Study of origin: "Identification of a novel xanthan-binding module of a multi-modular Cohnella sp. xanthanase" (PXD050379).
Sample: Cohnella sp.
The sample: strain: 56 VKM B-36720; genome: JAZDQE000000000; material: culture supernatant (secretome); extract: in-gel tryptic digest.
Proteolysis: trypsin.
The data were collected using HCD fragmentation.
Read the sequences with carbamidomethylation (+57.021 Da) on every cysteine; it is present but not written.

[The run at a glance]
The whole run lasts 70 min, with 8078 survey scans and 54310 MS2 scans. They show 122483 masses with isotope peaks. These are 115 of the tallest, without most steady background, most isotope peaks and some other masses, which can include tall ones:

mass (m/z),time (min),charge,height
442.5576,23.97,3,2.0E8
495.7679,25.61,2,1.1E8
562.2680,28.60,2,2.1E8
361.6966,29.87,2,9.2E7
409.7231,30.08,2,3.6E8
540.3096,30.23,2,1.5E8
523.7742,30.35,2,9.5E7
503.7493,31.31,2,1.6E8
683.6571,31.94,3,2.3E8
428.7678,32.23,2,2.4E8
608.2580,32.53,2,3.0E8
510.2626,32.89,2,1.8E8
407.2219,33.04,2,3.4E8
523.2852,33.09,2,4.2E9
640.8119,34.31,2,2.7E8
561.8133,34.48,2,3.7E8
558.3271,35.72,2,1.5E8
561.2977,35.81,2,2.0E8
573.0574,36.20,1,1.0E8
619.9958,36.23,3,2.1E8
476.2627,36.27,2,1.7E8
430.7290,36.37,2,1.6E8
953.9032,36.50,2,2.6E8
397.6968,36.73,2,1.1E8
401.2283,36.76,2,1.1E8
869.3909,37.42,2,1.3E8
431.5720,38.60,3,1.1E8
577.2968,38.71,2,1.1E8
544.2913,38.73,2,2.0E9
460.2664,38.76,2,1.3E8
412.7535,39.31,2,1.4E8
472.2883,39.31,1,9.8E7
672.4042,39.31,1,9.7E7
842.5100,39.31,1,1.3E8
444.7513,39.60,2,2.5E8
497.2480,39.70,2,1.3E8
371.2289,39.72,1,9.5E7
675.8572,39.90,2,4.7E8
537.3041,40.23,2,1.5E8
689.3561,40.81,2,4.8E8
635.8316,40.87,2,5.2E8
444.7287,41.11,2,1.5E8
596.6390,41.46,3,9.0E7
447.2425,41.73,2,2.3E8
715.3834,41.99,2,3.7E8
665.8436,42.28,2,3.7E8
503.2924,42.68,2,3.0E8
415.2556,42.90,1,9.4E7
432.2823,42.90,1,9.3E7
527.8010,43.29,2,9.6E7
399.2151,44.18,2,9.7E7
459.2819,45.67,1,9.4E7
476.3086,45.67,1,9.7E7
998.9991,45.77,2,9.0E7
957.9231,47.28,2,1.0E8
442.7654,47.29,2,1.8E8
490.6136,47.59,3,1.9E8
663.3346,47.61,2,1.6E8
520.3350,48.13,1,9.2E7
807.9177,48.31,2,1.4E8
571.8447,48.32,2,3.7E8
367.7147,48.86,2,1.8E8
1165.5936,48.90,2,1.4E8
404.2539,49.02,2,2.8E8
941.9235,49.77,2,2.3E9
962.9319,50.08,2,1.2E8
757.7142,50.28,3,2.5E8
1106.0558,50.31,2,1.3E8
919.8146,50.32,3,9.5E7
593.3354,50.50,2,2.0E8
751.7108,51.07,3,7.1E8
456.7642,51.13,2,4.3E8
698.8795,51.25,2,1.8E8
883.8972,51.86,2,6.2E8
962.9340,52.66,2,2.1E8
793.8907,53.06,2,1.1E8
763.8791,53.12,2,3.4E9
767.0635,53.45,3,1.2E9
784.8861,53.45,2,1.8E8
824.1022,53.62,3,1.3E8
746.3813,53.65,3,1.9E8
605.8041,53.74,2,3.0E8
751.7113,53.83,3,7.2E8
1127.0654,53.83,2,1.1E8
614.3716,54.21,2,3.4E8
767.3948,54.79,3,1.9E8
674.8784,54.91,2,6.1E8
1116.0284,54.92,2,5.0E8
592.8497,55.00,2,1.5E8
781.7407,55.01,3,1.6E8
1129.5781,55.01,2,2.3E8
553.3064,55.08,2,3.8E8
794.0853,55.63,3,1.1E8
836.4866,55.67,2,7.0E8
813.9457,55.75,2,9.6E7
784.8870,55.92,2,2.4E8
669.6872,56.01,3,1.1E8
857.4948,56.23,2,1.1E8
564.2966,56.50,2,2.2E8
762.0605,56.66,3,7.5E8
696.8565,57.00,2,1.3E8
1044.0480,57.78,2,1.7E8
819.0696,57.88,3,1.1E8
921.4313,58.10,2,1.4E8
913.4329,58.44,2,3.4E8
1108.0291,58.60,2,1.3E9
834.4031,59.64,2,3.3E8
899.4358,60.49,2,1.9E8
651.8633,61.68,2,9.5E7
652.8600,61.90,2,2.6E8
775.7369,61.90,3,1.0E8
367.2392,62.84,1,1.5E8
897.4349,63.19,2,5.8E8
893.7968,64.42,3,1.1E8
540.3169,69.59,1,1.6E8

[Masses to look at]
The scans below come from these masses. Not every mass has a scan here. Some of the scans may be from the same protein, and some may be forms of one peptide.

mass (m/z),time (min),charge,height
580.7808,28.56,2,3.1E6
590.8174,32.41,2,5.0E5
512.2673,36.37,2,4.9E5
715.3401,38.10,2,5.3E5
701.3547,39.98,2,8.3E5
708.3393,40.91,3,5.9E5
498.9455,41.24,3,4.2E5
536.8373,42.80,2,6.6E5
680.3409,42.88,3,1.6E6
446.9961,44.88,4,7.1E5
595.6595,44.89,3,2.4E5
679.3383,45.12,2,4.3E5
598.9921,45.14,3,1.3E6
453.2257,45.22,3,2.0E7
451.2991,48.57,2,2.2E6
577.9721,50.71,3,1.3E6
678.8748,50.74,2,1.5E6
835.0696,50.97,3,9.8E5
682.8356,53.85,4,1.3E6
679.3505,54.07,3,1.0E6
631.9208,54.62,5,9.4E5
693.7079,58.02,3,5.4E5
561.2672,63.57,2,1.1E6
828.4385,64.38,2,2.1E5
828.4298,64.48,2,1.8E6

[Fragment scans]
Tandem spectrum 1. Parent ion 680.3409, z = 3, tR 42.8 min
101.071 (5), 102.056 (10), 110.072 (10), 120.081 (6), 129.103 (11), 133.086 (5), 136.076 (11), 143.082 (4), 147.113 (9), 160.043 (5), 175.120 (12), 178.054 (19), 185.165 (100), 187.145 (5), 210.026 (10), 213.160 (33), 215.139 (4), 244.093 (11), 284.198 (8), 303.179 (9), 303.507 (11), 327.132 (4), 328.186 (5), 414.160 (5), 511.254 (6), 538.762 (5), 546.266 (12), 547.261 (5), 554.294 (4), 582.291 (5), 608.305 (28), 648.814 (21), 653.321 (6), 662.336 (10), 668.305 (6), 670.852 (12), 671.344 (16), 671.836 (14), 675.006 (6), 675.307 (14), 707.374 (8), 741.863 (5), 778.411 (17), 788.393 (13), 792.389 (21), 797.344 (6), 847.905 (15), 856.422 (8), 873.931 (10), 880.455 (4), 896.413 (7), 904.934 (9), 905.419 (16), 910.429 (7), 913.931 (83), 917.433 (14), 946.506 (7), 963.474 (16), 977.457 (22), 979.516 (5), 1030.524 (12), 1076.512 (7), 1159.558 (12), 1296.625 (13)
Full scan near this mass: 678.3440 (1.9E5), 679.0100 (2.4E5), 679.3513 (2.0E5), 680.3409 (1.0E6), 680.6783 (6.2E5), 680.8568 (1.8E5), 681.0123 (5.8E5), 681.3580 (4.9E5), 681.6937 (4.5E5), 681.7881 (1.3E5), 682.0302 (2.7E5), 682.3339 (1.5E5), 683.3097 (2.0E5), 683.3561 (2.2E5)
Fragment matches:
y1 +R 175.120
y3 +GA 303.179
y5 +NE 546.266
y6 +E 675.307
y7 +I 788.393
y8 +E 917.433
y9 +L 1030.524
y10 +E 1159.558
y11 +H 1296.625
y11(2+) 648.814
y13(2+) +SV 741.863
y14(2+) +T 792.389
y15(2+) +Q 856.422
y16(2+) +D 913.931
y17(2+) +V 963.474
b2 +LV 213.160
b3 +D 328.186
b8 880.455
y15-NH3(2+) 847.905
y16-H2O(2+) 904.934
y16-NH3(2+) 905.419
a2 185.165
internal-DQ 244.093
imm(Q) 101.071
imm(E) 102.056
imm(H) 110.072
Best hit: LVDQTSVHELEIENEGAR (prob. 0.99)
Source protein: a variant or close relative of Biotin carboxyl carrier protein of acetyl-CoA carboxylase (accB, A0ABT6THP1, Cohnella hashimotonis)

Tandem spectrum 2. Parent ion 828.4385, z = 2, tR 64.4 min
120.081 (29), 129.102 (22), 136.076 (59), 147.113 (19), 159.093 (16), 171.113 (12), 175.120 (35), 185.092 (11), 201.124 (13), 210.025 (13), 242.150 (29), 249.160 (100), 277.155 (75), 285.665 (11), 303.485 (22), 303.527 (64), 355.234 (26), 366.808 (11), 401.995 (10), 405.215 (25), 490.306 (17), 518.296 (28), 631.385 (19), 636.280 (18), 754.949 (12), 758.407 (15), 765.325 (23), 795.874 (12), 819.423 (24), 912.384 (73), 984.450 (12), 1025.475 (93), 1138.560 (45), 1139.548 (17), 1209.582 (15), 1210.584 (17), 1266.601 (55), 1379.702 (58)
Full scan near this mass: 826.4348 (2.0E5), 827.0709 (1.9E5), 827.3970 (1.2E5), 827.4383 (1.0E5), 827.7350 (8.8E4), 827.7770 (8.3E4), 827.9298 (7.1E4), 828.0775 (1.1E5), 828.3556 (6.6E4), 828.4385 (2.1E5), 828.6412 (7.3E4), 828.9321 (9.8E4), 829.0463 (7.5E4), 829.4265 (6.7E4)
Fragment matches:
y1 +R 175.120
y5 636.280
y6 +E 765.325
y7 +F 912.384
y8 +L 1025.475
y9 +I 1138.560
y10 +A 1209.582
y11 +G 1266.601
y12 +L 1379.702
b2 +YI 277.155
b5 +LGA 518.296
b6 +I 631.385
a2 249.160
a5 490.306
precursor-H2O(2+) 819.423
internal-LG 171.113
internal-LGA 242.150
internal-ILGA 355.234
imm(F) 120.081
imm(Y) 136.076
y10 isotope 1210.584
Best hit: YILGAILFENTMN(+0.98)R (prob. 0.75); YILGAILFEN(+0.98)TMNR (prob. 0.15)
Localization is not certain.
Source protein: fructose-bisphosphate aldolase (DFP98_11710, A0A3D9JLV9, Cohnella phaseoli)

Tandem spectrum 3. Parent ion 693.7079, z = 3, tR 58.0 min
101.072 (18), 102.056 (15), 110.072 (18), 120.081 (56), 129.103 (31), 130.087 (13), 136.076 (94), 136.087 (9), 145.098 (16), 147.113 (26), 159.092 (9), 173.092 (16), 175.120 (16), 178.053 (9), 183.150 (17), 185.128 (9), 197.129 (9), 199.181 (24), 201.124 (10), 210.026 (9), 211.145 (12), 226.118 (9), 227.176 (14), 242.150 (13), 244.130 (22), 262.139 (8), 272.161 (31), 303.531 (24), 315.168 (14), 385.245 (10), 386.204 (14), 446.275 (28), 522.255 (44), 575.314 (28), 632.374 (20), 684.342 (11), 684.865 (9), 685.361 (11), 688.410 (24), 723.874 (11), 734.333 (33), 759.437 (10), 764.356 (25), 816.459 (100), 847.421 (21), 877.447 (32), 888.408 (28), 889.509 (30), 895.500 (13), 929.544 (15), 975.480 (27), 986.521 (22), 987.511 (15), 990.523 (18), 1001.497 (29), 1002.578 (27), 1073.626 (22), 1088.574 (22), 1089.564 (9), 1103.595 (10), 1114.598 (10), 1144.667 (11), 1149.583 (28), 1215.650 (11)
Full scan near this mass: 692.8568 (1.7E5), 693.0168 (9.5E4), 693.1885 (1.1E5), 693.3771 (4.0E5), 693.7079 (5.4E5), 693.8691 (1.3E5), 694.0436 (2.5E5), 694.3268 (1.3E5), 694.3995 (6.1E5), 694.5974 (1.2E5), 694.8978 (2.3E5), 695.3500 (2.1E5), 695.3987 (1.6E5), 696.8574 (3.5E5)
Fragment matches:
y1 +K 147.113
y2 +D 262.139
y4 +PY 522.255
y6 +NQ 764.356
y7 +L 877.447
y8 +L 990.523
y9 +L 1103.595
b6 734.333
b7 +L 847.421
b8 +Q 975.480
b9 +L 1088.574
y1-H2O 129.103
y1-NH3 130.087
y2-H2O 244.130
b2-NH3 211.145
imm(Q) 101.072
imm(E) 102.056
imm(F) 120.081
imm(Y) 136.076
Best hit: KVDDFELQLLLNQPYDK selected as M+1 (prob. 0.99)
Source protein: Peptide chain release factor 2 (prfB, A0ABT6TU88, Cohnella hashimotonis)

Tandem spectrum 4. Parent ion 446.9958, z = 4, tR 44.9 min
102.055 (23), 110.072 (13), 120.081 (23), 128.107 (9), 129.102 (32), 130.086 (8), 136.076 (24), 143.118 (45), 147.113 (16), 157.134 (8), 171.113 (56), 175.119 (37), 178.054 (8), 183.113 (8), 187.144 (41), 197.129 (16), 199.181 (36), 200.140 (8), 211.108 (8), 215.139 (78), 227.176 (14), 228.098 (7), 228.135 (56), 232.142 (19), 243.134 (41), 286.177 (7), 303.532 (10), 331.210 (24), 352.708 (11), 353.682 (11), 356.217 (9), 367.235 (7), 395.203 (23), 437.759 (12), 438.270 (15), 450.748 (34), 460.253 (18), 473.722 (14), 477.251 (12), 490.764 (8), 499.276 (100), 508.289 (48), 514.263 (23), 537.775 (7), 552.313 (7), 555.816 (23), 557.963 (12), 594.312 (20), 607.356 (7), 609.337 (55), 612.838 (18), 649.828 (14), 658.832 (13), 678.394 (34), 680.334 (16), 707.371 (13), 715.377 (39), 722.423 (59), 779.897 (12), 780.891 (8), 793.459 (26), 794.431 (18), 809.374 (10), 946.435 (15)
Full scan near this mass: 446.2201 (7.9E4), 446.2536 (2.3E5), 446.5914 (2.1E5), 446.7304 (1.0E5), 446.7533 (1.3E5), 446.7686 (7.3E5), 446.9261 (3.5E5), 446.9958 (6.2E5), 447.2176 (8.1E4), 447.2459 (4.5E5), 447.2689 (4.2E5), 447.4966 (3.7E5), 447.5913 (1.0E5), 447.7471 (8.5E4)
Fragment matches:
y1 +R 175.119
y2 +G 232.142
y3 +V 331.210
y4 +E 460.253
y6 +GY 680.334
y7 +E 809.374
y8 +H 946.435
y8(2+) 473.722
y9(2+) +K 537.775
y10(2+) +L 594.312
y11(2+) +E 658.832
y12(2+) +L 715.377
y12(3+) 477.251
y13(2+) +E 779.897
y14(3+) +L 557.963
b2 +IL 227.176
b3 +E 356.217
y11-H2O(2+) 649.828
a2 199.181
internal-KHE 395.203
internal-ELKH 508.289
imm(E) 102.055
imm(H) 110.072
imm(Y) 136.076
Best hit: ILELELKHEGYEVGR (prob. 0.99)
Source protein: Response regulator transcription factor (KB449_11735, A0ABT6TH52, Cohnella hashimotonis)

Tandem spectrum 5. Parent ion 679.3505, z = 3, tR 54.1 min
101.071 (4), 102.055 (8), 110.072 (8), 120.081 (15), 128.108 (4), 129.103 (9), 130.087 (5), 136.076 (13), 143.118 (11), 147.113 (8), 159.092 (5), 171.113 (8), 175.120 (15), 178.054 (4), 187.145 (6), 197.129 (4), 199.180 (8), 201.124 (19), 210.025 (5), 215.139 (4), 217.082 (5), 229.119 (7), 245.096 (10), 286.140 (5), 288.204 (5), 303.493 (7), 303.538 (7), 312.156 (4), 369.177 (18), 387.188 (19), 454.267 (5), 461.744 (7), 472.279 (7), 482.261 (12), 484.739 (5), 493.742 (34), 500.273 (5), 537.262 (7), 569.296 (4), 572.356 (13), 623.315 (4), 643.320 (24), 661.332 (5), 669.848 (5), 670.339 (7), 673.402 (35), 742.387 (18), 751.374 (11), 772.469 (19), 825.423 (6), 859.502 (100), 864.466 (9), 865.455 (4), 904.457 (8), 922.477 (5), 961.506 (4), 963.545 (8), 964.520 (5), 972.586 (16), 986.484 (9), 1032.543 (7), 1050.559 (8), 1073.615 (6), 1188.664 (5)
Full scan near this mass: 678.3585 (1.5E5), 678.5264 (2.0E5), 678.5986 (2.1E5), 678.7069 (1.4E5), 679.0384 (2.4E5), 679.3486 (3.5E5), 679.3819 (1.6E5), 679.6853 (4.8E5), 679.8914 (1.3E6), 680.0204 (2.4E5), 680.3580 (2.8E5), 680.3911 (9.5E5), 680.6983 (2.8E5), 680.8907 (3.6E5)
Fragment matches:
y1 +R 175.120
y5 643.320
y6 +V 742.387
y8 +PM(+15.99) 986.484
y8(2+) 493.742
y9(2+) +S 537.262
y16(2+) 904.457
b2 +DL 229.119
b6 623.315
b6(2+) 312.156
b7 +Q 751.374
b8 +I 864.466
b9(2+) +V 482.261
b10 +S 1050.559
y7-CH4SO 825.423
y8-CH4SO 922.477
y8-CH4SO(2+) 461.744
y8-H2O(2+) 484.739
b10-H2O 1032.543
a2 201.124
imm(Q) 101.071
imm(H) 110.072
imm(F) 120.081
imm(Y) 136.076
Best hit: DLSGLHQIVSPM(+15.99)VGTFYR (prob. 0.99)
Source protein: Biotin carboxyl carrier protein of acetyl-CoA carboxylase (accB, A0ABT6THP1, Cohnella hashimotonis)

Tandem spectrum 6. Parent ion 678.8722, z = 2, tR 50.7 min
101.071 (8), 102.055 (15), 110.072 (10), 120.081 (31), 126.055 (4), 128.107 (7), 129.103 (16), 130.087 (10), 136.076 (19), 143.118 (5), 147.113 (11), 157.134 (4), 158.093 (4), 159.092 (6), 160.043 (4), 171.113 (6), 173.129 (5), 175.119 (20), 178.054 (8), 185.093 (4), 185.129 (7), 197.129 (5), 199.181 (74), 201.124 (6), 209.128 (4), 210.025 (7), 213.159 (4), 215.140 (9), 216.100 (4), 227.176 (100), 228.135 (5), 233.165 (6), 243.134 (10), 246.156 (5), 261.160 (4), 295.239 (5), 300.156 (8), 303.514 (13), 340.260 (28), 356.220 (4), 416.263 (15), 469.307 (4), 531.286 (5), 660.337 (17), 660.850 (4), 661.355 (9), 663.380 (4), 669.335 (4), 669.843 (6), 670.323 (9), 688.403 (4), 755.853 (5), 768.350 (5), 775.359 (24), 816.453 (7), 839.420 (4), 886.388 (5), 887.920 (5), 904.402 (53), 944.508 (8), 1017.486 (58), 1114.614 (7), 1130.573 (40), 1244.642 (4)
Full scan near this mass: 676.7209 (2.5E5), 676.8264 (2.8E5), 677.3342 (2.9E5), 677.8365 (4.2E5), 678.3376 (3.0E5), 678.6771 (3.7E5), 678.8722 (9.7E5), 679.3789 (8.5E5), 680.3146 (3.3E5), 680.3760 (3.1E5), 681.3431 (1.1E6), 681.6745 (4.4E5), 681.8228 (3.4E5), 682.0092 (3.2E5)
Fragment matches:
y1 +R 175.119
y2 +A 246.156
y4 +GI 416.263
y5 +D 531.286
y6 +E 660.337
y7 +D 775.359
y8 +E 904.402
y9 +I 1017.486
y10 +I 1130.573
b2 +IL 227.176
b3 +I 340.260
y1-NH3 158.093
y8-H2O 886.388
a2 199.181
internal-GI-CO 143.118
internal-IA-CO 157.134
internal-GI 171.113
internal-IA 185.129
internal-IE-CO 215.140
internal-IE 243.134
internal-IIE 356.220
imm(E) 102.055
Best hit: ILIIEDEDGIAR (prob. 0.99)
Source protein: Response regulator transcription factor (KB449_11735, A0ABT6TH52, Cohnella hashimotonis)

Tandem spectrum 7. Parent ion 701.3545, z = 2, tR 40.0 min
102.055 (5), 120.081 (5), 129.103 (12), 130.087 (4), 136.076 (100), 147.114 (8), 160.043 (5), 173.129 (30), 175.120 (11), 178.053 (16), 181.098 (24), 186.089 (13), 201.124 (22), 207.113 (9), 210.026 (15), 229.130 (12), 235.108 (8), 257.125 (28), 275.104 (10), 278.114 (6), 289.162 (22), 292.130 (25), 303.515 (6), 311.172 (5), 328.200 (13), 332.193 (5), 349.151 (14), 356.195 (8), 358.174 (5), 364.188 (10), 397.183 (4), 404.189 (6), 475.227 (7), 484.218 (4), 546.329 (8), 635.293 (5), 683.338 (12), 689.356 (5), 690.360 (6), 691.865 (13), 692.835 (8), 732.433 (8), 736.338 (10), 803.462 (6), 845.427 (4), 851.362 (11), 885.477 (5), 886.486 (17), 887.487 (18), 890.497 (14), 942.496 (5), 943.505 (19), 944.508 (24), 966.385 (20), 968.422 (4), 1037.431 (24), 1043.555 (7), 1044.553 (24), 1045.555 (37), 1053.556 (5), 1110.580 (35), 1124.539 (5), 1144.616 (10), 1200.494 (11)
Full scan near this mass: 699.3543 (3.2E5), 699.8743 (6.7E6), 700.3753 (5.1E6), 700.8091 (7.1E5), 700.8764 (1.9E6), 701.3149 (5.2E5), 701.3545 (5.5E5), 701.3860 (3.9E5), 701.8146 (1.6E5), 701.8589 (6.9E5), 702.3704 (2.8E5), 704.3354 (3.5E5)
Fragment matches:
y1 +K 147.114
y3 +NA 332.193
y5 +TL 546.329
y7 +SV 732.433
y8 +A 803.462
y9 +S 890.497
y10 +Y 1053.556
y11 +G 1110.580
b2 +YQ 292.130
b3 +G 349.151
y1-H2O 129.103
y1-NH3 130.087
y2-NH3 201.124
b2-NH3 275.104
precursor-NH3(2+) 692.835
imm(Y) 136.076
Best hit: YQGYSASVTLNAK (prob. 0.99)
Source protein: Ig-like domain-containing protein (KB449_04175, A0ABT6TBD4, Cohnella hashimotonis)

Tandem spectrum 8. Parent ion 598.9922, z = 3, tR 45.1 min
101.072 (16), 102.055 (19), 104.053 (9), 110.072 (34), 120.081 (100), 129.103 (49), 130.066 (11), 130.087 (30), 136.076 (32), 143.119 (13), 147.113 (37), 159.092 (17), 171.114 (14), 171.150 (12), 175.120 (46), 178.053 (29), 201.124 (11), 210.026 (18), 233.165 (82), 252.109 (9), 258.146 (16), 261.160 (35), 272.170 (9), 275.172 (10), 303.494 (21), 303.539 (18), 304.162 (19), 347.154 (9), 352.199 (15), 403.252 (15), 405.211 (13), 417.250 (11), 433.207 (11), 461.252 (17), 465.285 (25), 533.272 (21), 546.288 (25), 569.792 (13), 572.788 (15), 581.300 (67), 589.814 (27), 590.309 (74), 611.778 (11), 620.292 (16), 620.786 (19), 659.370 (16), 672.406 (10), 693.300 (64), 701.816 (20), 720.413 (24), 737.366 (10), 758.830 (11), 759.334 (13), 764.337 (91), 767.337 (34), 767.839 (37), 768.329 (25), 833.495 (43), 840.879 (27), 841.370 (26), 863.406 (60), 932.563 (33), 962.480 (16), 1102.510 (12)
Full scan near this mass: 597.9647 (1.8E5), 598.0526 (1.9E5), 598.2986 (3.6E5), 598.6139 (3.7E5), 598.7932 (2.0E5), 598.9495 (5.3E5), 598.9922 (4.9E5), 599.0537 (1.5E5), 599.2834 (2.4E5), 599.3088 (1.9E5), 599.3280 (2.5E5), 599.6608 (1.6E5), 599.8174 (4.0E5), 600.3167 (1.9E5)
Fragment matches:
y1 +R 175.120
y2 +E 304.162
y3 +T 405.211
y4 +Q 533.272
y5 +C 693.300
y5(2+) 347.154
y6 +A 764.337
y7 +V 863.406
y8 +V 962.480
b3 +LTH 352.199
b4 +L 465.285
b7 +PTG 720.413
b8 +I 833.495
b8(2+) 417.250
b9 +V 932.563
imm(Q) 101.072
imm(E) 102.055
imm(H) 110.072
Best hit: LTHLPTGIVVACQTER (prob. 0.99)
Source protein: Peptide chain release factor 2 (prfB, A0ABT6TU88, Cohnella hashimotonis)

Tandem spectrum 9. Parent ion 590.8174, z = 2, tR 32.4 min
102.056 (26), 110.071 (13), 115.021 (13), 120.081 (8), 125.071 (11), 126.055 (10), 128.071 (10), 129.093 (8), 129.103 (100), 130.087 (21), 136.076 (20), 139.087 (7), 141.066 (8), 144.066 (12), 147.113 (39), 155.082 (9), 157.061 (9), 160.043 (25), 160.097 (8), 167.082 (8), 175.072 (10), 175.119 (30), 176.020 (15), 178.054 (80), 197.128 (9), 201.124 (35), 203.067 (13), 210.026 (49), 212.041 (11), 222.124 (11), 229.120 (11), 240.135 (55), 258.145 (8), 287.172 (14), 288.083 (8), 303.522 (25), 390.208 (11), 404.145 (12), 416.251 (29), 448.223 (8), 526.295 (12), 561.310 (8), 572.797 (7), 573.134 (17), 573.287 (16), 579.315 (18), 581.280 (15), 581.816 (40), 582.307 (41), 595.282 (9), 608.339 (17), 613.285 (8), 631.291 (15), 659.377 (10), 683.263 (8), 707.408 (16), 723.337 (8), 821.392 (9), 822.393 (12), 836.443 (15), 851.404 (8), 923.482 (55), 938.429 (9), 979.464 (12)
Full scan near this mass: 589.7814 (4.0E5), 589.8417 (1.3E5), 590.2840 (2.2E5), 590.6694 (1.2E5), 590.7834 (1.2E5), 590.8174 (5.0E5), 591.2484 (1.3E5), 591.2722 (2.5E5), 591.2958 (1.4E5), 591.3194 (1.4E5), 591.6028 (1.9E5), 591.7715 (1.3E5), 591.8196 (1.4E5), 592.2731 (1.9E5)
Fragment matches:
y1 +K 147.113
y5 608.339
y6 +V 707.408
y7 +E 836.443
y8 +S 923.482
y9(2+) +K 526.295
b2 +EK 258.145
b5 +SEV 573.287
y1-H2O 129.103
y1-NH3 130.087
b2-H2O 240.135
a1 102.056
imm(Y) 136.076
Best hit: EKSEVYNALK (prob. 0.99)
Source protein: Sporulation protein YhbH (yhbH, A0ABT6TD60, Cohnella hashimotonis)

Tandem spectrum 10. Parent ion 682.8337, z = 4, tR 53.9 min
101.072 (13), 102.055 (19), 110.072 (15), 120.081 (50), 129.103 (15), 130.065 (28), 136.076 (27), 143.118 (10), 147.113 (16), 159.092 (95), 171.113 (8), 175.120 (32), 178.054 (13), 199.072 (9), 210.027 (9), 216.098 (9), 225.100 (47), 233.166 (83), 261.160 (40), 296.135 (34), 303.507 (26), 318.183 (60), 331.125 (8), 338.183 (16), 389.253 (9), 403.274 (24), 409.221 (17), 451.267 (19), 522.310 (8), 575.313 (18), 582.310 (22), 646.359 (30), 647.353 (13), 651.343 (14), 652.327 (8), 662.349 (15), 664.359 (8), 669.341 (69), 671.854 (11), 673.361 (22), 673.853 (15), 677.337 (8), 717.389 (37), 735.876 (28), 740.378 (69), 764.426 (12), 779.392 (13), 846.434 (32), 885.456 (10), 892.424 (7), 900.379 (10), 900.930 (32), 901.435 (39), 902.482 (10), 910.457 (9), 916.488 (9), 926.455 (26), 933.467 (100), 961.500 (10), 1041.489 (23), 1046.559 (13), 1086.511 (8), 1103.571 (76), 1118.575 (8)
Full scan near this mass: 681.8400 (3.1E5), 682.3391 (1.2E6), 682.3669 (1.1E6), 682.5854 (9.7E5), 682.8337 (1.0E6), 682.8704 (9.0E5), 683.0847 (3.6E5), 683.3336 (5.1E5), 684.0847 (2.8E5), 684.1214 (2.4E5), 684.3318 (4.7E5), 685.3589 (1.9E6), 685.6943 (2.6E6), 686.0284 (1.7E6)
Fragment matches:
y1 +R 175.120
y2 +Y 338.183
y3 +L 451.267
y4 +M 582.310
y5 +S 669.341
y6 +A 740.378
y7 +W 926.455
y8 +D 1041.489
b2 +SH 225.100
b3 +A 296.135
b4 +I 409.221
b5 +L 522.310
b6 +E 651.343
b7 +L 764.426
b15(2+) 735.876
b16(2+) +S 779.392
b18(2+) +QD 900.930
b14-H2O(2+) 662.349
b18-NH3(2+) 892.424
internal-SQ 216.098
internal-SQD 331.125
imm(Q) 101.072
imm(E) 102.055
imm(H) 110.072
imm(Y) 136.076
imm(W) 159.092
b18(2+) isotope 901.435
Best hit: SHAILELHPGAGGTESQDWASMLYR selected as M+2 (prob. 0.98)
Source protein: Peptide chain release factor 2 (prfB, A0ABT6TU88, Cohnella hashimotonis)

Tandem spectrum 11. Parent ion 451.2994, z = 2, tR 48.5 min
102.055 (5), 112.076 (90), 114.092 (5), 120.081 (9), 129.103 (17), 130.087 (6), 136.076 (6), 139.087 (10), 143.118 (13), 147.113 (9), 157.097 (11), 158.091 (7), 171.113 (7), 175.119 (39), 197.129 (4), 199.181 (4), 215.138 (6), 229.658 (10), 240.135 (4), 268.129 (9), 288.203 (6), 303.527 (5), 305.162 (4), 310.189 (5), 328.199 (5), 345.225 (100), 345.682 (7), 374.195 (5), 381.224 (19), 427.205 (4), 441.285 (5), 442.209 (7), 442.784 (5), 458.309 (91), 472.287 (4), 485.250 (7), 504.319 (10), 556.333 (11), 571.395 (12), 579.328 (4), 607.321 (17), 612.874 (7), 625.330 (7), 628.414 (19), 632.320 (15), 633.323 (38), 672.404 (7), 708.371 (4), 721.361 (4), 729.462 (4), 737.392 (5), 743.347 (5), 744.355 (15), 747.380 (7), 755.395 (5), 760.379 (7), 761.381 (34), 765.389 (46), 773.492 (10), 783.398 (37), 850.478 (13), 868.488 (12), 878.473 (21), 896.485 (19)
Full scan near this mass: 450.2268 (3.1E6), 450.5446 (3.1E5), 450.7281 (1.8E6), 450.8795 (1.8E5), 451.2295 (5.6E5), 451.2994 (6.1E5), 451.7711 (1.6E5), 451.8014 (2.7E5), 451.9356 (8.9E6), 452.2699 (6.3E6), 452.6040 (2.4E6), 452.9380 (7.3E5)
Fragment matches:
y1 +K 147.113
y4 +PFL 504.319
y7 +GIV 773.492
y1-H2O 129.103
y1-NH3 130.087
precursor-NH3(2+) 442.784
imm(F) 120.081
Best hit: KGIVPFLK (prob. 0.60)
Source protein: fructose-bisphosphate aldolase (DFP98_11710, A0A3D9JLV9, Cohnella phaseoli), if the peptide is right
Another precursor seems to contribute: ELRPETGLLGIR, 3+, precursor 451.94. Ions: y1 175.119, y2 288.203, y3 345.225, y4 458.309, y5 571.395, b5 625.330, y6 628.414, y7 729.462, b7 783.398, b8 896.485

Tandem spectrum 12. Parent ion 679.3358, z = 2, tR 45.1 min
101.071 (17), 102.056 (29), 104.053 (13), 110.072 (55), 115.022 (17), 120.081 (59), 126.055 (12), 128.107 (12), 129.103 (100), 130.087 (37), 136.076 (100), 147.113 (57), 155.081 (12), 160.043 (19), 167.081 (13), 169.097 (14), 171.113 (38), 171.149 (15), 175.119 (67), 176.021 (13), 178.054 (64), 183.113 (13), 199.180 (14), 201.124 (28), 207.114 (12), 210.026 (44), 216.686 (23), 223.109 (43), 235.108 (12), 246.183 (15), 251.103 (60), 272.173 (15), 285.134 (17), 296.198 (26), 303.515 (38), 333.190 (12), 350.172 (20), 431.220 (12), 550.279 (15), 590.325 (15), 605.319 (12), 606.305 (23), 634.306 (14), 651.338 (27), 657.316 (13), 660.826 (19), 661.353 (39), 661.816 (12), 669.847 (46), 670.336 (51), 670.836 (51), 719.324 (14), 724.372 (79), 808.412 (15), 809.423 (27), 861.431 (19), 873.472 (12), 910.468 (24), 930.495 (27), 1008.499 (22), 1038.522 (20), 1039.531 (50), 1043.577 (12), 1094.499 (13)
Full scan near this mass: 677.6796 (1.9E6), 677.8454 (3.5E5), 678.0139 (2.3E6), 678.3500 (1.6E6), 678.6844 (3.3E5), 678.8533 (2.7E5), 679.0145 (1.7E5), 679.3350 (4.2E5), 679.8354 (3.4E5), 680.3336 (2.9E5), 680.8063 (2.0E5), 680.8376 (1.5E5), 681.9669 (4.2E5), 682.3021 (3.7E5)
Fragment matches:
y1 +K 147.113
y2 +V 246.183
y6 724.372
y7 +H 861.431
y7(2+) 431.220
y8 +F 1008.499
b2 +SY 251.103
b3 +V 350.172
b5 +FH 634.306
y1-H2O 129.103
y1-NH3 130.087
a2 223.109
a5 606.305
precursor-H2O(2+) 670.336
imm(M) 104.053
imm(H) 110.072
imm(F) 120.081
imm(Y) 136.076
precursor-H2O(2+) isotope 670.836
Best hit: SYVFHPYSMVK (prob. 0.99)
Source protein: Peptide chain release factor 2 (prfB, A0ABT6TU88, Cohnella hashimotonis)

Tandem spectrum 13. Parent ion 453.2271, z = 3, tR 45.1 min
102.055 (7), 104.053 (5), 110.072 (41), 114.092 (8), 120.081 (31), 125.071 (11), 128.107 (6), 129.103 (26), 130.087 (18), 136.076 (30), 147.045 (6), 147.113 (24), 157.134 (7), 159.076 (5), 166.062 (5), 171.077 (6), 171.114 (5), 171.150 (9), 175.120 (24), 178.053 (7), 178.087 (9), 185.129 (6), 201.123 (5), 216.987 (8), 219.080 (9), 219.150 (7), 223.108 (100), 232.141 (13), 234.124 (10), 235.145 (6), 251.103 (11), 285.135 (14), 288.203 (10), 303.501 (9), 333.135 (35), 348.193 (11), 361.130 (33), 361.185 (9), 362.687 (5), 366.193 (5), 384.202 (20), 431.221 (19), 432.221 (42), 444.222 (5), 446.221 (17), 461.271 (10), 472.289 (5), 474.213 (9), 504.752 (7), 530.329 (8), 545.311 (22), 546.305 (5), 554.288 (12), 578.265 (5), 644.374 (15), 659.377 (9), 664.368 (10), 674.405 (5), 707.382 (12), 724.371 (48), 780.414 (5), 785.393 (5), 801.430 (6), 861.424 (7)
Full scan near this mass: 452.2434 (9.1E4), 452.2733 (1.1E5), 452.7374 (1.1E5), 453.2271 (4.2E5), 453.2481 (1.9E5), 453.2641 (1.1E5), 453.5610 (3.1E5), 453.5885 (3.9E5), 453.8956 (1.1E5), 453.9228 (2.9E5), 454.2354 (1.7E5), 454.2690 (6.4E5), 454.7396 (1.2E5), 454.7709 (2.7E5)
Same neutral mass as scan 12, in a different charge state and at about the same time. The peaks in common include that scan's b2, y1, y6, y7 and y7(2+).
Fragment matches:
y1 +K 147.113
y6 724.371
y6(2+) 362.687
y7 +H 861.424
y7(2+) 431.221
y8(2+) +F 504.752
y9(2+) +V 554.288
b2 +SY 251.103
y1-H2O 129.103
y1-NH3 130.087
a2 223.108
internal-VFH 384.202
internal-PYSMV 578.265
imm(M) 104.053
imm(H) 110.072
imm(F) 120.081
imm(Y) 136.076
Best hit: SYVFHPYSMVK (prob. 0.99)
Source protein: Peptide chain release factor 2 (prfB, A0ABT6TU88, Cohnella hashimotonis)

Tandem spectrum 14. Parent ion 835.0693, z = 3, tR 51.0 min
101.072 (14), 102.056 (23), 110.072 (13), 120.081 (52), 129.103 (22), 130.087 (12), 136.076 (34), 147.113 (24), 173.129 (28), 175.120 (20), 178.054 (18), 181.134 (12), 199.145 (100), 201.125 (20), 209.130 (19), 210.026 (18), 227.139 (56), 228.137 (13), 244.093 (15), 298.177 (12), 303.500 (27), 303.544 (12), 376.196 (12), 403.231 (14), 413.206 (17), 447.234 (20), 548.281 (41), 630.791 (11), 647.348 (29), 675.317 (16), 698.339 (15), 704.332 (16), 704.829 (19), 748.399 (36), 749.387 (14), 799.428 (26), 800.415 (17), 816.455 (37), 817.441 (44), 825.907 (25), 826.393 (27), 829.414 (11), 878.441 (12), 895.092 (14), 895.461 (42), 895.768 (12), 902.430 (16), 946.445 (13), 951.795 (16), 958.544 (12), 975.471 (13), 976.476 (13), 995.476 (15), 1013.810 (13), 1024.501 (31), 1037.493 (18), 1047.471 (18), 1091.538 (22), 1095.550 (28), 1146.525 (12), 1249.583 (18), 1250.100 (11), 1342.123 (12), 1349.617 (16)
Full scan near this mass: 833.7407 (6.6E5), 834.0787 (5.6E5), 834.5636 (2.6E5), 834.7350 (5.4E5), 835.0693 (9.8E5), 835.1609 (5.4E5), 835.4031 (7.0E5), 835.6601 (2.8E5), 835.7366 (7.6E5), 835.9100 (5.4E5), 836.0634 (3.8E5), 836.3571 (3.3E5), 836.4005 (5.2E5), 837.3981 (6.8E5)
Fragment matches: none
Best hit: no peptide assigned

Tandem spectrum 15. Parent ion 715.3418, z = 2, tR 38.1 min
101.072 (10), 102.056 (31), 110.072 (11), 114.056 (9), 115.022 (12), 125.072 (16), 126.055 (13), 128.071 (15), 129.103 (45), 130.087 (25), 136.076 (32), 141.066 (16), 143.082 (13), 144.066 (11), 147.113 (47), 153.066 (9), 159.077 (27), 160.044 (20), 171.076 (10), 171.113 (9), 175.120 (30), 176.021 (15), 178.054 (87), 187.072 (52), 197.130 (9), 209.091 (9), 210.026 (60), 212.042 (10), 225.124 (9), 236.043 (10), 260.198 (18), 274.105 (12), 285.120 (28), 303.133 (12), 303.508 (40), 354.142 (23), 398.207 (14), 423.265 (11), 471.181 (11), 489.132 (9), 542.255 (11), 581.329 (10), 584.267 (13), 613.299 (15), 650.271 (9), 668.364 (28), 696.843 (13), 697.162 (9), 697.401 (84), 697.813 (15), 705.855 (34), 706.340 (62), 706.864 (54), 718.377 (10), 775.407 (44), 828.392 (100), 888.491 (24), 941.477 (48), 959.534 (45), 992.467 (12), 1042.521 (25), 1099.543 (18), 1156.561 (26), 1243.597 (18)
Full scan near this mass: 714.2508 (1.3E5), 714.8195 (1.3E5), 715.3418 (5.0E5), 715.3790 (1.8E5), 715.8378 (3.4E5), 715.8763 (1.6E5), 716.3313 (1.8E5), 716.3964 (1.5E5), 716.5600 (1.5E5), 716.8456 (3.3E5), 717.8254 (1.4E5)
Fragment matches:
y1 +K 147.113
y2 +I 260.198
y3 +Y 423.265
y5 +SA 581.329
y6 +S 668.364
y7 +C 828.392
y8 +I 941.477
y9 +T 1042.521
y10 +G 1099.543
y11 +G 1156.561
y12 +S 1243.597
b2 +GE 187.072
b3 +S 274.105
y1-H2O 129.103
y1-NH3 130.087
y12-H2O(2+) 613.299
b6-H2O 471.181
b7-H2O 584.267
a2 159.077
precursor-H2O(2+) 706.340
internal-SGGT 303.133
imm(E) 102.056
imm(Y) 136.076
Best hit: GESGGTICSSAYIK (prob. 0.99)
Source protein: Sporulation protein YhbH (yhbH, A0ABT6TD60, Cohnella hashimotonis)

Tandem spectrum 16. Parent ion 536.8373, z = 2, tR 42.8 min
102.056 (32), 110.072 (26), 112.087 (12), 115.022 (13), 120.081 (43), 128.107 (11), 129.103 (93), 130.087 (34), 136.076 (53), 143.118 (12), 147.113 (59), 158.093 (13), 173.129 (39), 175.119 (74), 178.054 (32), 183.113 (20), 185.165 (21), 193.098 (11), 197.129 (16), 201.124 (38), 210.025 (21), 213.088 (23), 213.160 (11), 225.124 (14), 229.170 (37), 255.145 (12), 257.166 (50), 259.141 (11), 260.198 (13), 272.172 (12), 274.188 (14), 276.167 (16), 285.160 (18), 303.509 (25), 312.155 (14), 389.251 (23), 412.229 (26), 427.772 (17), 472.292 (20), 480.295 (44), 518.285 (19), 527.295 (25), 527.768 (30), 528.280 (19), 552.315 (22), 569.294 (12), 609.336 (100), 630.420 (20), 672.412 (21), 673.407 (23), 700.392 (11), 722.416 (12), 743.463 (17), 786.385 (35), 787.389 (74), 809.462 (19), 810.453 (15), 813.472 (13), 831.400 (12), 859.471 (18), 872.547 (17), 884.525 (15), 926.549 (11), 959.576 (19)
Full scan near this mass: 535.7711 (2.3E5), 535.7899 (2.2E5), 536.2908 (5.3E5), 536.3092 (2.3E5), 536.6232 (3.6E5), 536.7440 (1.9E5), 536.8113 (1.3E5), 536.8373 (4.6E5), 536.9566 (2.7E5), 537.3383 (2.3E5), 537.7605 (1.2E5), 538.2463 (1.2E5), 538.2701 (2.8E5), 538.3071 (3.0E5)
Fragment matches:
y1 +K 147.113
y2 +I 260.198
y5 +KEL 630.420
y7 +EI 872.547
y8 +S 959.576
y8(2+) 480.295
b2 +LS 201.124
b6 700.392
b7 +L 813.472
b8 +I 926.549
y1-H2O 129.103
y1-NH3 130.087
y7-H2O(2+) 427.772
b2-H2O 183.113
b3-H2O 312.155
a2 173.129
imm(E) 102.056
Best hit: LSEIKELIK (prob. 0.99)
Source protein: Biotin carboxyl carrier protein of acetyl-CoA carboxylase (accB, A0ABT6THP1, Cohnella hashimotonis)

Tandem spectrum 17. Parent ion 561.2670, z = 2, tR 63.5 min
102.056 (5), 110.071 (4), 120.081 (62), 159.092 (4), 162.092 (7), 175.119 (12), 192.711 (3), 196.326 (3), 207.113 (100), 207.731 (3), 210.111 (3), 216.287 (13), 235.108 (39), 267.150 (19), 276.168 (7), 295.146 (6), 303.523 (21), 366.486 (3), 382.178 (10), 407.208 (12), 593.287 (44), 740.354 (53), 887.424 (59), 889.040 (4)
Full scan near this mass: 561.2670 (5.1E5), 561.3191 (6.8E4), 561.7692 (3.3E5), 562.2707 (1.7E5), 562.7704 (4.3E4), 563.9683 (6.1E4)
Fragment matches:
y1 +R 175.119
y2 +T 276.168
y3 +M 407.208
y4 +W 593.287
y5 +F 740.354
y6 +F 887.424
b2 +SF 235.108
b3 +F 382.178
a2 207.113
internal-FF-CO 267.150
internal-FF 295.146
imm(F) 120.081
imm(W) 159.092
Best hit: SFFFWMTR (prob. 0.99)
Source protein: Sporulation protein YhbH (yhbH, A0ABT6TD60, Cohnella hashimotonis)

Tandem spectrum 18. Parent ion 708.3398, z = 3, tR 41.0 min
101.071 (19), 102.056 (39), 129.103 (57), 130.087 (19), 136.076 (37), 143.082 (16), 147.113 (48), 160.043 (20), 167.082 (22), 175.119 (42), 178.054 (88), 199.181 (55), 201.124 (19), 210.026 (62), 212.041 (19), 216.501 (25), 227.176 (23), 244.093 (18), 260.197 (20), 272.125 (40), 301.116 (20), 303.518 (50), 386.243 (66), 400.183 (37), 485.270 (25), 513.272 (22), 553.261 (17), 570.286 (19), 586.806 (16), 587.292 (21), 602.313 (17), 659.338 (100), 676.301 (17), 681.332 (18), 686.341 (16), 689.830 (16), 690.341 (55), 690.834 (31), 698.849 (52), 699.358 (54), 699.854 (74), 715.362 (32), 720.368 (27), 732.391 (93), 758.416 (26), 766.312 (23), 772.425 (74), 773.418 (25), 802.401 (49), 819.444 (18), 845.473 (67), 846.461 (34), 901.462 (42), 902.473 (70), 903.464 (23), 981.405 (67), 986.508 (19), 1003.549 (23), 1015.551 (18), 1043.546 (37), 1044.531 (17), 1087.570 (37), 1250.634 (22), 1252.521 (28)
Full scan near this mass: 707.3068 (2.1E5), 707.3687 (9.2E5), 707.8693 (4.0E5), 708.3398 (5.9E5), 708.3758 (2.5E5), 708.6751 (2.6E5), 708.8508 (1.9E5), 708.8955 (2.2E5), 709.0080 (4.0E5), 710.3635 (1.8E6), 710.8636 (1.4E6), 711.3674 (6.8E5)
Fragment matches:
y1 +K 147.113
y4 +PAA 386.243
y6 +TD 602.313
y7 +G 659.338
y8 +L 772.425
y10 +DV 986.508
y11 +G 1043.546
b8 766.312
b10 +SQ 981.405
b13 +VGD 1252.521
b14(2+) +V 676.301
y1-H2O 129.103
y1-NH3 130.087
y2-NH3 201.124
y11-H2O(2+) 513.272
internal-VGD 272.125
internal-QGD 301.116
internal-QVGD 400.183
imm(Q) 101.071
Best hit: HVGQGDGDSQVGDVLGTDPAAK (prob. 0.90)
Source protein: Sporulation protein YhbH (yhbH, A0ABT6TD60, Cohnella hashimotonis)

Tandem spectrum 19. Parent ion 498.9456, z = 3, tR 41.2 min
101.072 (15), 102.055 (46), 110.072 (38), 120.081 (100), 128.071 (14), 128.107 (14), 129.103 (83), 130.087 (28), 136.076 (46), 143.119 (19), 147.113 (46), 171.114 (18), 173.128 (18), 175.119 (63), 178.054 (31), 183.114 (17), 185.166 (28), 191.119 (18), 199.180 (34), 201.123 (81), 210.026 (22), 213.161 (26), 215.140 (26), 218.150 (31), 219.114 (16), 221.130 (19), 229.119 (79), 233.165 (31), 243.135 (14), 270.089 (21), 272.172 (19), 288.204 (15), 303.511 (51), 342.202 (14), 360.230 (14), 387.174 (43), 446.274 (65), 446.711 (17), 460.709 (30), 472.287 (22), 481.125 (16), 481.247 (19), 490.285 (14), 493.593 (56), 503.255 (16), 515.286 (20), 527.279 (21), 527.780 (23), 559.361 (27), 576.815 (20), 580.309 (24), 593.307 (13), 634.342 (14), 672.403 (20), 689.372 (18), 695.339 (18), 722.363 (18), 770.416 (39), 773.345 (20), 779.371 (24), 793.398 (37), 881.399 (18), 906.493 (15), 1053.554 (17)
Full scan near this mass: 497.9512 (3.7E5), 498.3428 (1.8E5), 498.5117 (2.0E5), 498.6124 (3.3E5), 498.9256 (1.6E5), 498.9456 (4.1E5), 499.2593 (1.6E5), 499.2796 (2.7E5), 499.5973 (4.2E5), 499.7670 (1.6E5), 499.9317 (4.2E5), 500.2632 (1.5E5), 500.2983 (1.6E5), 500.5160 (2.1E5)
Fragment matches:
y1 +K 147.113
y2 +A 218.150
y6 722.363
y7 +A 793.398
y8 +I 906.493
y9 +F 1053.554
y9(2+) 527.279
y10(2+) +V 576.815
b2 +VE 229.119
b3 +I 342.202
y1-H2O 129.103
y1-NH3 130.087
y12-NH3(2+) 689.372
a2 201.123
internal-IVF 360.230
imm(E) 102.055
imm(H) 110.072
imm(F) 120.081
y9(2+) isotope 527.780
Best hit: VEIVFIAHHTEAK selected as M+1 (prob. 0.99)
Source protein: Sporulation protein YhbH (yhbH, A0ABT6TD60, Cohnella hashimotonis)

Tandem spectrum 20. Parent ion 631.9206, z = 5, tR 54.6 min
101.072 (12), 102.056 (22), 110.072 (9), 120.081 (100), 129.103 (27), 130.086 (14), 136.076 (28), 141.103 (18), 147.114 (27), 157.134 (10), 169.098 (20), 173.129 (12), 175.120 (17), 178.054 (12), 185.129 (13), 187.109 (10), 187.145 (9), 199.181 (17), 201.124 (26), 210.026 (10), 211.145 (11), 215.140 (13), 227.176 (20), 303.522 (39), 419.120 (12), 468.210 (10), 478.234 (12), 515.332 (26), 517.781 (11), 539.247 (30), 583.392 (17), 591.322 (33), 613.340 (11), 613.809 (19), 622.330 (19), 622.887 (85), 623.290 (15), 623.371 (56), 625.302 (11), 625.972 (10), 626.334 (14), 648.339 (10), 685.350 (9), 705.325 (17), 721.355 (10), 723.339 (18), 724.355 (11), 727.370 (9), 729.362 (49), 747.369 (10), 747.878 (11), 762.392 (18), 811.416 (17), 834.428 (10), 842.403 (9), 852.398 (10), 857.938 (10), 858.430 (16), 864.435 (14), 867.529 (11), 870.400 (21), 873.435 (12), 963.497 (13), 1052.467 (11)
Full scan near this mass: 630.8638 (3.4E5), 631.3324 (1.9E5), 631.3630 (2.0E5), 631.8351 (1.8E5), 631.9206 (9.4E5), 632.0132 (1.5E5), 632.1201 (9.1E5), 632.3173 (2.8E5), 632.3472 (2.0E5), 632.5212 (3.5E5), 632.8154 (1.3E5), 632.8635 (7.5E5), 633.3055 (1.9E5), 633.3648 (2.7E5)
Fragment matches:
y1 +K 147.114
y4 +EAM 478.234
y5 +L 591.322
y7 +CI 864.435
y8 +V 963.497
y17(3+) 648.339
y19(3+) +NE 729.362
y20(3+) +V 762.392
y21(3+) +F 811.416
b2 +AP 169.098
b5 +SPD 468.210
b6 +A 539.247
b8 +PS 723.339
b9 +F 870.400
y1-H2O 129.103
y1-NH3 130.086
b8-H2O 705.325
b9-H2O 852.398
a2 141.103
a9 842.403
imm(E) 102.056
imm(H) 110.072
imm(F) 120.081
Best hit: APSPDAPSFVNEGDKVHDKTVVCILEAMK selected as M+1 (prob. 0.85)
Source protein: Biotin carboxyl carrier protein of acetyl-CoA carboxylase (accB, A0ABT6THP1, Cohnella hashimotonis)

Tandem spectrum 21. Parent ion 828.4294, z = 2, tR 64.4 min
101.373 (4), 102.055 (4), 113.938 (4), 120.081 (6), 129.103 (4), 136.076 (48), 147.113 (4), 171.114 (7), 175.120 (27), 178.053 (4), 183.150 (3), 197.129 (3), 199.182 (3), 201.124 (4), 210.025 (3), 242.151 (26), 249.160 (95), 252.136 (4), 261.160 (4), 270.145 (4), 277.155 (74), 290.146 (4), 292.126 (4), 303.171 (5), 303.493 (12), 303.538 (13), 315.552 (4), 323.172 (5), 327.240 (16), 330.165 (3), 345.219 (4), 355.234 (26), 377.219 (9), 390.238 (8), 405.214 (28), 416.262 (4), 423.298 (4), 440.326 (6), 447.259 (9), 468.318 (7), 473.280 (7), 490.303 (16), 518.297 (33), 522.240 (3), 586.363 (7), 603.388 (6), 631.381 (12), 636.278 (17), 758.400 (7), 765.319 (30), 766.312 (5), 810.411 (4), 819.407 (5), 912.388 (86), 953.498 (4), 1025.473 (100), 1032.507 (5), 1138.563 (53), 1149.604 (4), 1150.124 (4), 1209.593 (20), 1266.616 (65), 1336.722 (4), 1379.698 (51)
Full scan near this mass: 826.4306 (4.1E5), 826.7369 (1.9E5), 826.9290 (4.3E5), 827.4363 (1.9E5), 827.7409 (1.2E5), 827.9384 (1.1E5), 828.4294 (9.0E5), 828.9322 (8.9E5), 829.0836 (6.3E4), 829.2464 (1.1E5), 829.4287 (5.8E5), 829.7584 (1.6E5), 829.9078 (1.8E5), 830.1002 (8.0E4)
Fragment matches:
y1 +R 175.120
y2 +N(+0.98) 290.146
y4 +TM 522.240
y5 +N 636.278
y6 +E 765.319
y7 +F 912.388
y8 +L 1025.473
y9 +I 1138.563
y10 +A 1209.593
y11 +G 1266.616
y12 +L 1379.698
b2 +YI 277.155
b3 +L 390.238
b4 +G 447.259
b5 +A 518.297
b6 +I 631.381
a2 249.160
a5 490.303
a6 603.388
internal-LG 171.114
internal-LGA 242.151
internal-LF 261.160
internal-ILGA 355.234
imm(E) 102.055
imm(F) 120.081
imm(Y) 136.076
Best hit: YILGAILFENTMN(+0.98)R (prob. 0.98)
Source protein: fructose-bisphosphate aldolase (DFP98_11710, A0A3D9JLV9, Cohnella phaseoli)

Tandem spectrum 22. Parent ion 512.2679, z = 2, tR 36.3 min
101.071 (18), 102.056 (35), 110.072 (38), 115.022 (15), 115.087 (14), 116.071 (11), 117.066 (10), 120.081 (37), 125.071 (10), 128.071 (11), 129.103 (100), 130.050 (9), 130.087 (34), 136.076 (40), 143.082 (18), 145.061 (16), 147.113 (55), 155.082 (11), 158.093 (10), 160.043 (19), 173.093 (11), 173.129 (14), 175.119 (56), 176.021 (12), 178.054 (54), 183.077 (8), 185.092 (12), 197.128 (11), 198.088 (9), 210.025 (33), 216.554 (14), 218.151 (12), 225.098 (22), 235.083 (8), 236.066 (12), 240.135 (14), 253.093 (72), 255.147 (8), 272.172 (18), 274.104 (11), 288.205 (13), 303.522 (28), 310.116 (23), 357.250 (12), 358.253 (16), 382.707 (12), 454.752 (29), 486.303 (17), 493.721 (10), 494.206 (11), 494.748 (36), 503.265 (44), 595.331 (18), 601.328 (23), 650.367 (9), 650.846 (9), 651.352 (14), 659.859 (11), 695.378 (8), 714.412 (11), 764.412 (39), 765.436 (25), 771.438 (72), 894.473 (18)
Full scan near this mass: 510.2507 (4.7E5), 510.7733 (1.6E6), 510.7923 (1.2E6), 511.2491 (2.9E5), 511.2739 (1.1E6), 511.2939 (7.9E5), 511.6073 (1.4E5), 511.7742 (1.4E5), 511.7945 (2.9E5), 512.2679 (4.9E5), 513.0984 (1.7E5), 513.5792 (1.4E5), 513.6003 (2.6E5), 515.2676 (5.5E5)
Fragment matches:
y1 +R 175.119
y2 +P 272.172
y4 +LT 486.303
y5 +D 601.328
y6 +I 714.412
y7 +G 771.438
y8(2+) +H 454.752
b2 +DH 253.093
b3 +G 310.116
y1-NH3 158.093
y2-NH3 255.147
b2-H2O 235.083
a2 225.098
precursor-H2O(2+) 503.265
imm(H) 110.072
Best hit: DHGIDLTPR (prob. 0.99)
Source protein: Response regulator transcription factor (KB449_11735, A0ABT6TH52, Cohnella hashimotonis)

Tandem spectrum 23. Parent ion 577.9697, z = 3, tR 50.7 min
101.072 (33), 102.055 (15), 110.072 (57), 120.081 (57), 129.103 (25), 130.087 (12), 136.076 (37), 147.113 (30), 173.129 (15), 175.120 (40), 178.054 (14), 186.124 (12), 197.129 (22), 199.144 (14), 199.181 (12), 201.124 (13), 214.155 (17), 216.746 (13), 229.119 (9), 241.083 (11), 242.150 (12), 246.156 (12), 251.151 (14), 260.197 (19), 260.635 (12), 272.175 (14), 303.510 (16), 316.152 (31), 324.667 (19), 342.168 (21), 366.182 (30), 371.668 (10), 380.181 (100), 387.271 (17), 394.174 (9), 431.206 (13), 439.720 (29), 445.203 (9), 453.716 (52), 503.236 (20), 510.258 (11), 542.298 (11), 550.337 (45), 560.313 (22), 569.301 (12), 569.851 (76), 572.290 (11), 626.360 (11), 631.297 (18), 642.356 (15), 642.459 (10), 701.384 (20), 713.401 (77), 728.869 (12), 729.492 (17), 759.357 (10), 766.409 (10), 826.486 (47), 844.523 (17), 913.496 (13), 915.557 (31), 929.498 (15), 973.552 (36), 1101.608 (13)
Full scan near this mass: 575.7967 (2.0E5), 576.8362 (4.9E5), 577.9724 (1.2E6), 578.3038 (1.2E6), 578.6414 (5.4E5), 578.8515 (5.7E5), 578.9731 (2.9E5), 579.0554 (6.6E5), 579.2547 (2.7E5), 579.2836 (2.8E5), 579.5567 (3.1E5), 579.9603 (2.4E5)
Fragment matches:
y1 +R 175.120
y3 +VI 387.271
y4 +Y 550.337
y5 +Y 713.401
y6 +L 826.486
y7 +F 973.552
y8 +Q 1101.608
b2 +HL 251.151
b3 +D 366.182
b4 +H 503.236
b5 +Q 631.297
b5(2+) 316.152
b6 +Q 759.357
b6(2+) 380.181
b7(2+) +F 453.716
b8(2+) +L 510.258
b6-NH3(2+) 371.668
b7-NH3(2+) 445.203
precursor-NH3(3+) 572.290
internal-LD-CO 201.124
internal-LD 229.119
imm(Q) 101.072
imm(H) 110.072
imm(F) 120.081
imm(Y) 136.076
Best hit: HLDHQQFLYYVIR (prob. 0.99)
Source protein: Sporulation protein YhbH (yhbH, A0ABT6TD60, Cohnella hashimotonis)

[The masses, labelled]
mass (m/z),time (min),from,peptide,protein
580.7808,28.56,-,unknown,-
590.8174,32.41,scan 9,EKSEVYNALK,yhbH
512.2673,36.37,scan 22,DHGIDLTPR,Response regulator transcription factor (A0ABT6TH52)
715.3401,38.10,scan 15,GESGGTICSSAYIK,yhbH
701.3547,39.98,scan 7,YQGYSASVTLNAK,Ig-like domain-containing protein (A0ABT6TBD4)
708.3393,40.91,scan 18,HVGQGDGDSQVGDVLGTDPAAK,yhbH
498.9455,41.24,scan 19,VEIVFIAHHTEAK selected as M+1,yhbH
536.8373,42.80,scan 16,LSEIKELIK,accB
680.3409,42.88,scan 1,LVDQTSVHELEIENEGAR,a variant or close relative of accB
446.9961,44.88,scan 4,ILELELKHEGYEVGR,Response regulator transcription factor (A0ABT6TH52)
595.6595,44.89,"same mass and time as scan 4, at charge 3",ILELELKHEGYEVGR,Response regulator transcription factor (A0ABT6TH52)
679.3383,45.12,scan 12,SYVFHPYSMVK,prfB
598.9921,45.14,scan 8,LTHLPTGIVVACQTER,prfB
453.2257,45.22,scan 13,SYVFHPYSMVK,prfB
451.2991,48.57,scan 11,KGIVPFLK (uncertain),"fructose-bisphosphate aldolase (A0A3D9JLV9), if the peptide is right"
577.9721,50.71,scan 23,HLDHQQFLYYVIR,yhbH
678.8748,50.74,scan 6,ILIIEDEDGIAR,Response regulator transcription factor (A0ABT6TH52)
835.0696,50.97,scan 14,unknown,-
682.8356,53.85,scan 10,SHAILELHPGAGGTESQDWASMLYR selected as M+2,prfB
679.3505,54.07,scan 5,DLSGLHQIVSPM(+15.99)VGTFYR,accB
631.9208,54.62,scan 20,APSPDAPSFVNEGDKVHDKTVVCILEAMK selected as M+1,accB
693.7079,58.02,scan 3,KVDDFELQLLLNQPYDK selected as M+1,prfB
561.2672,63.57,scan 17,SFFFWMTR,yhbH
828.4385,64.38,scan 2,YILGAILFENTMN(+0.98)R (site uncertain),fructose-bisphosphate aldolase (A0A3D9JLV9)
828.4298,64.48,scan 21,YILGAILFENTMN(+0.98)R,fructose-bisphosphate aldolase (A0A3D9JLV9)

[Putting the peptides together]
- Scans 1, 5, 16 and 20: 4 peptides of Biotin carboxyl carrier protein of acetyl-CoA carboxylase (accB, A0ABT6THP1, Cohnella hashimotonis) or of its close relatives.
- Scans 3, 8, 10, 12 and 13: 4 peptides of Peptide chain release factor 2 (prfB, A0ABT6TU88, Cohnella hashimotonis). These scans cover residues 110-151, 264-279 and 326-336 of its 376 residues.
- Scans 4, 6 and 22: 3 peptides of Response regulator transcription factor (KB449_11735, A0ABT6TH52, Cohnella hashimotonis). These scans cover residues 5-31 and 151-159 of its 231 residues.
- Scans 9, 15, 17, 18, 19 and 23: 6 peptides of Sporulation protein YhbH (yhbH, A0ABT6TD60, Cohnella hashimotonis). These scans cover residues 77-98, 229-236, 245-257, 268-281 and 349-371 of its 381 residues.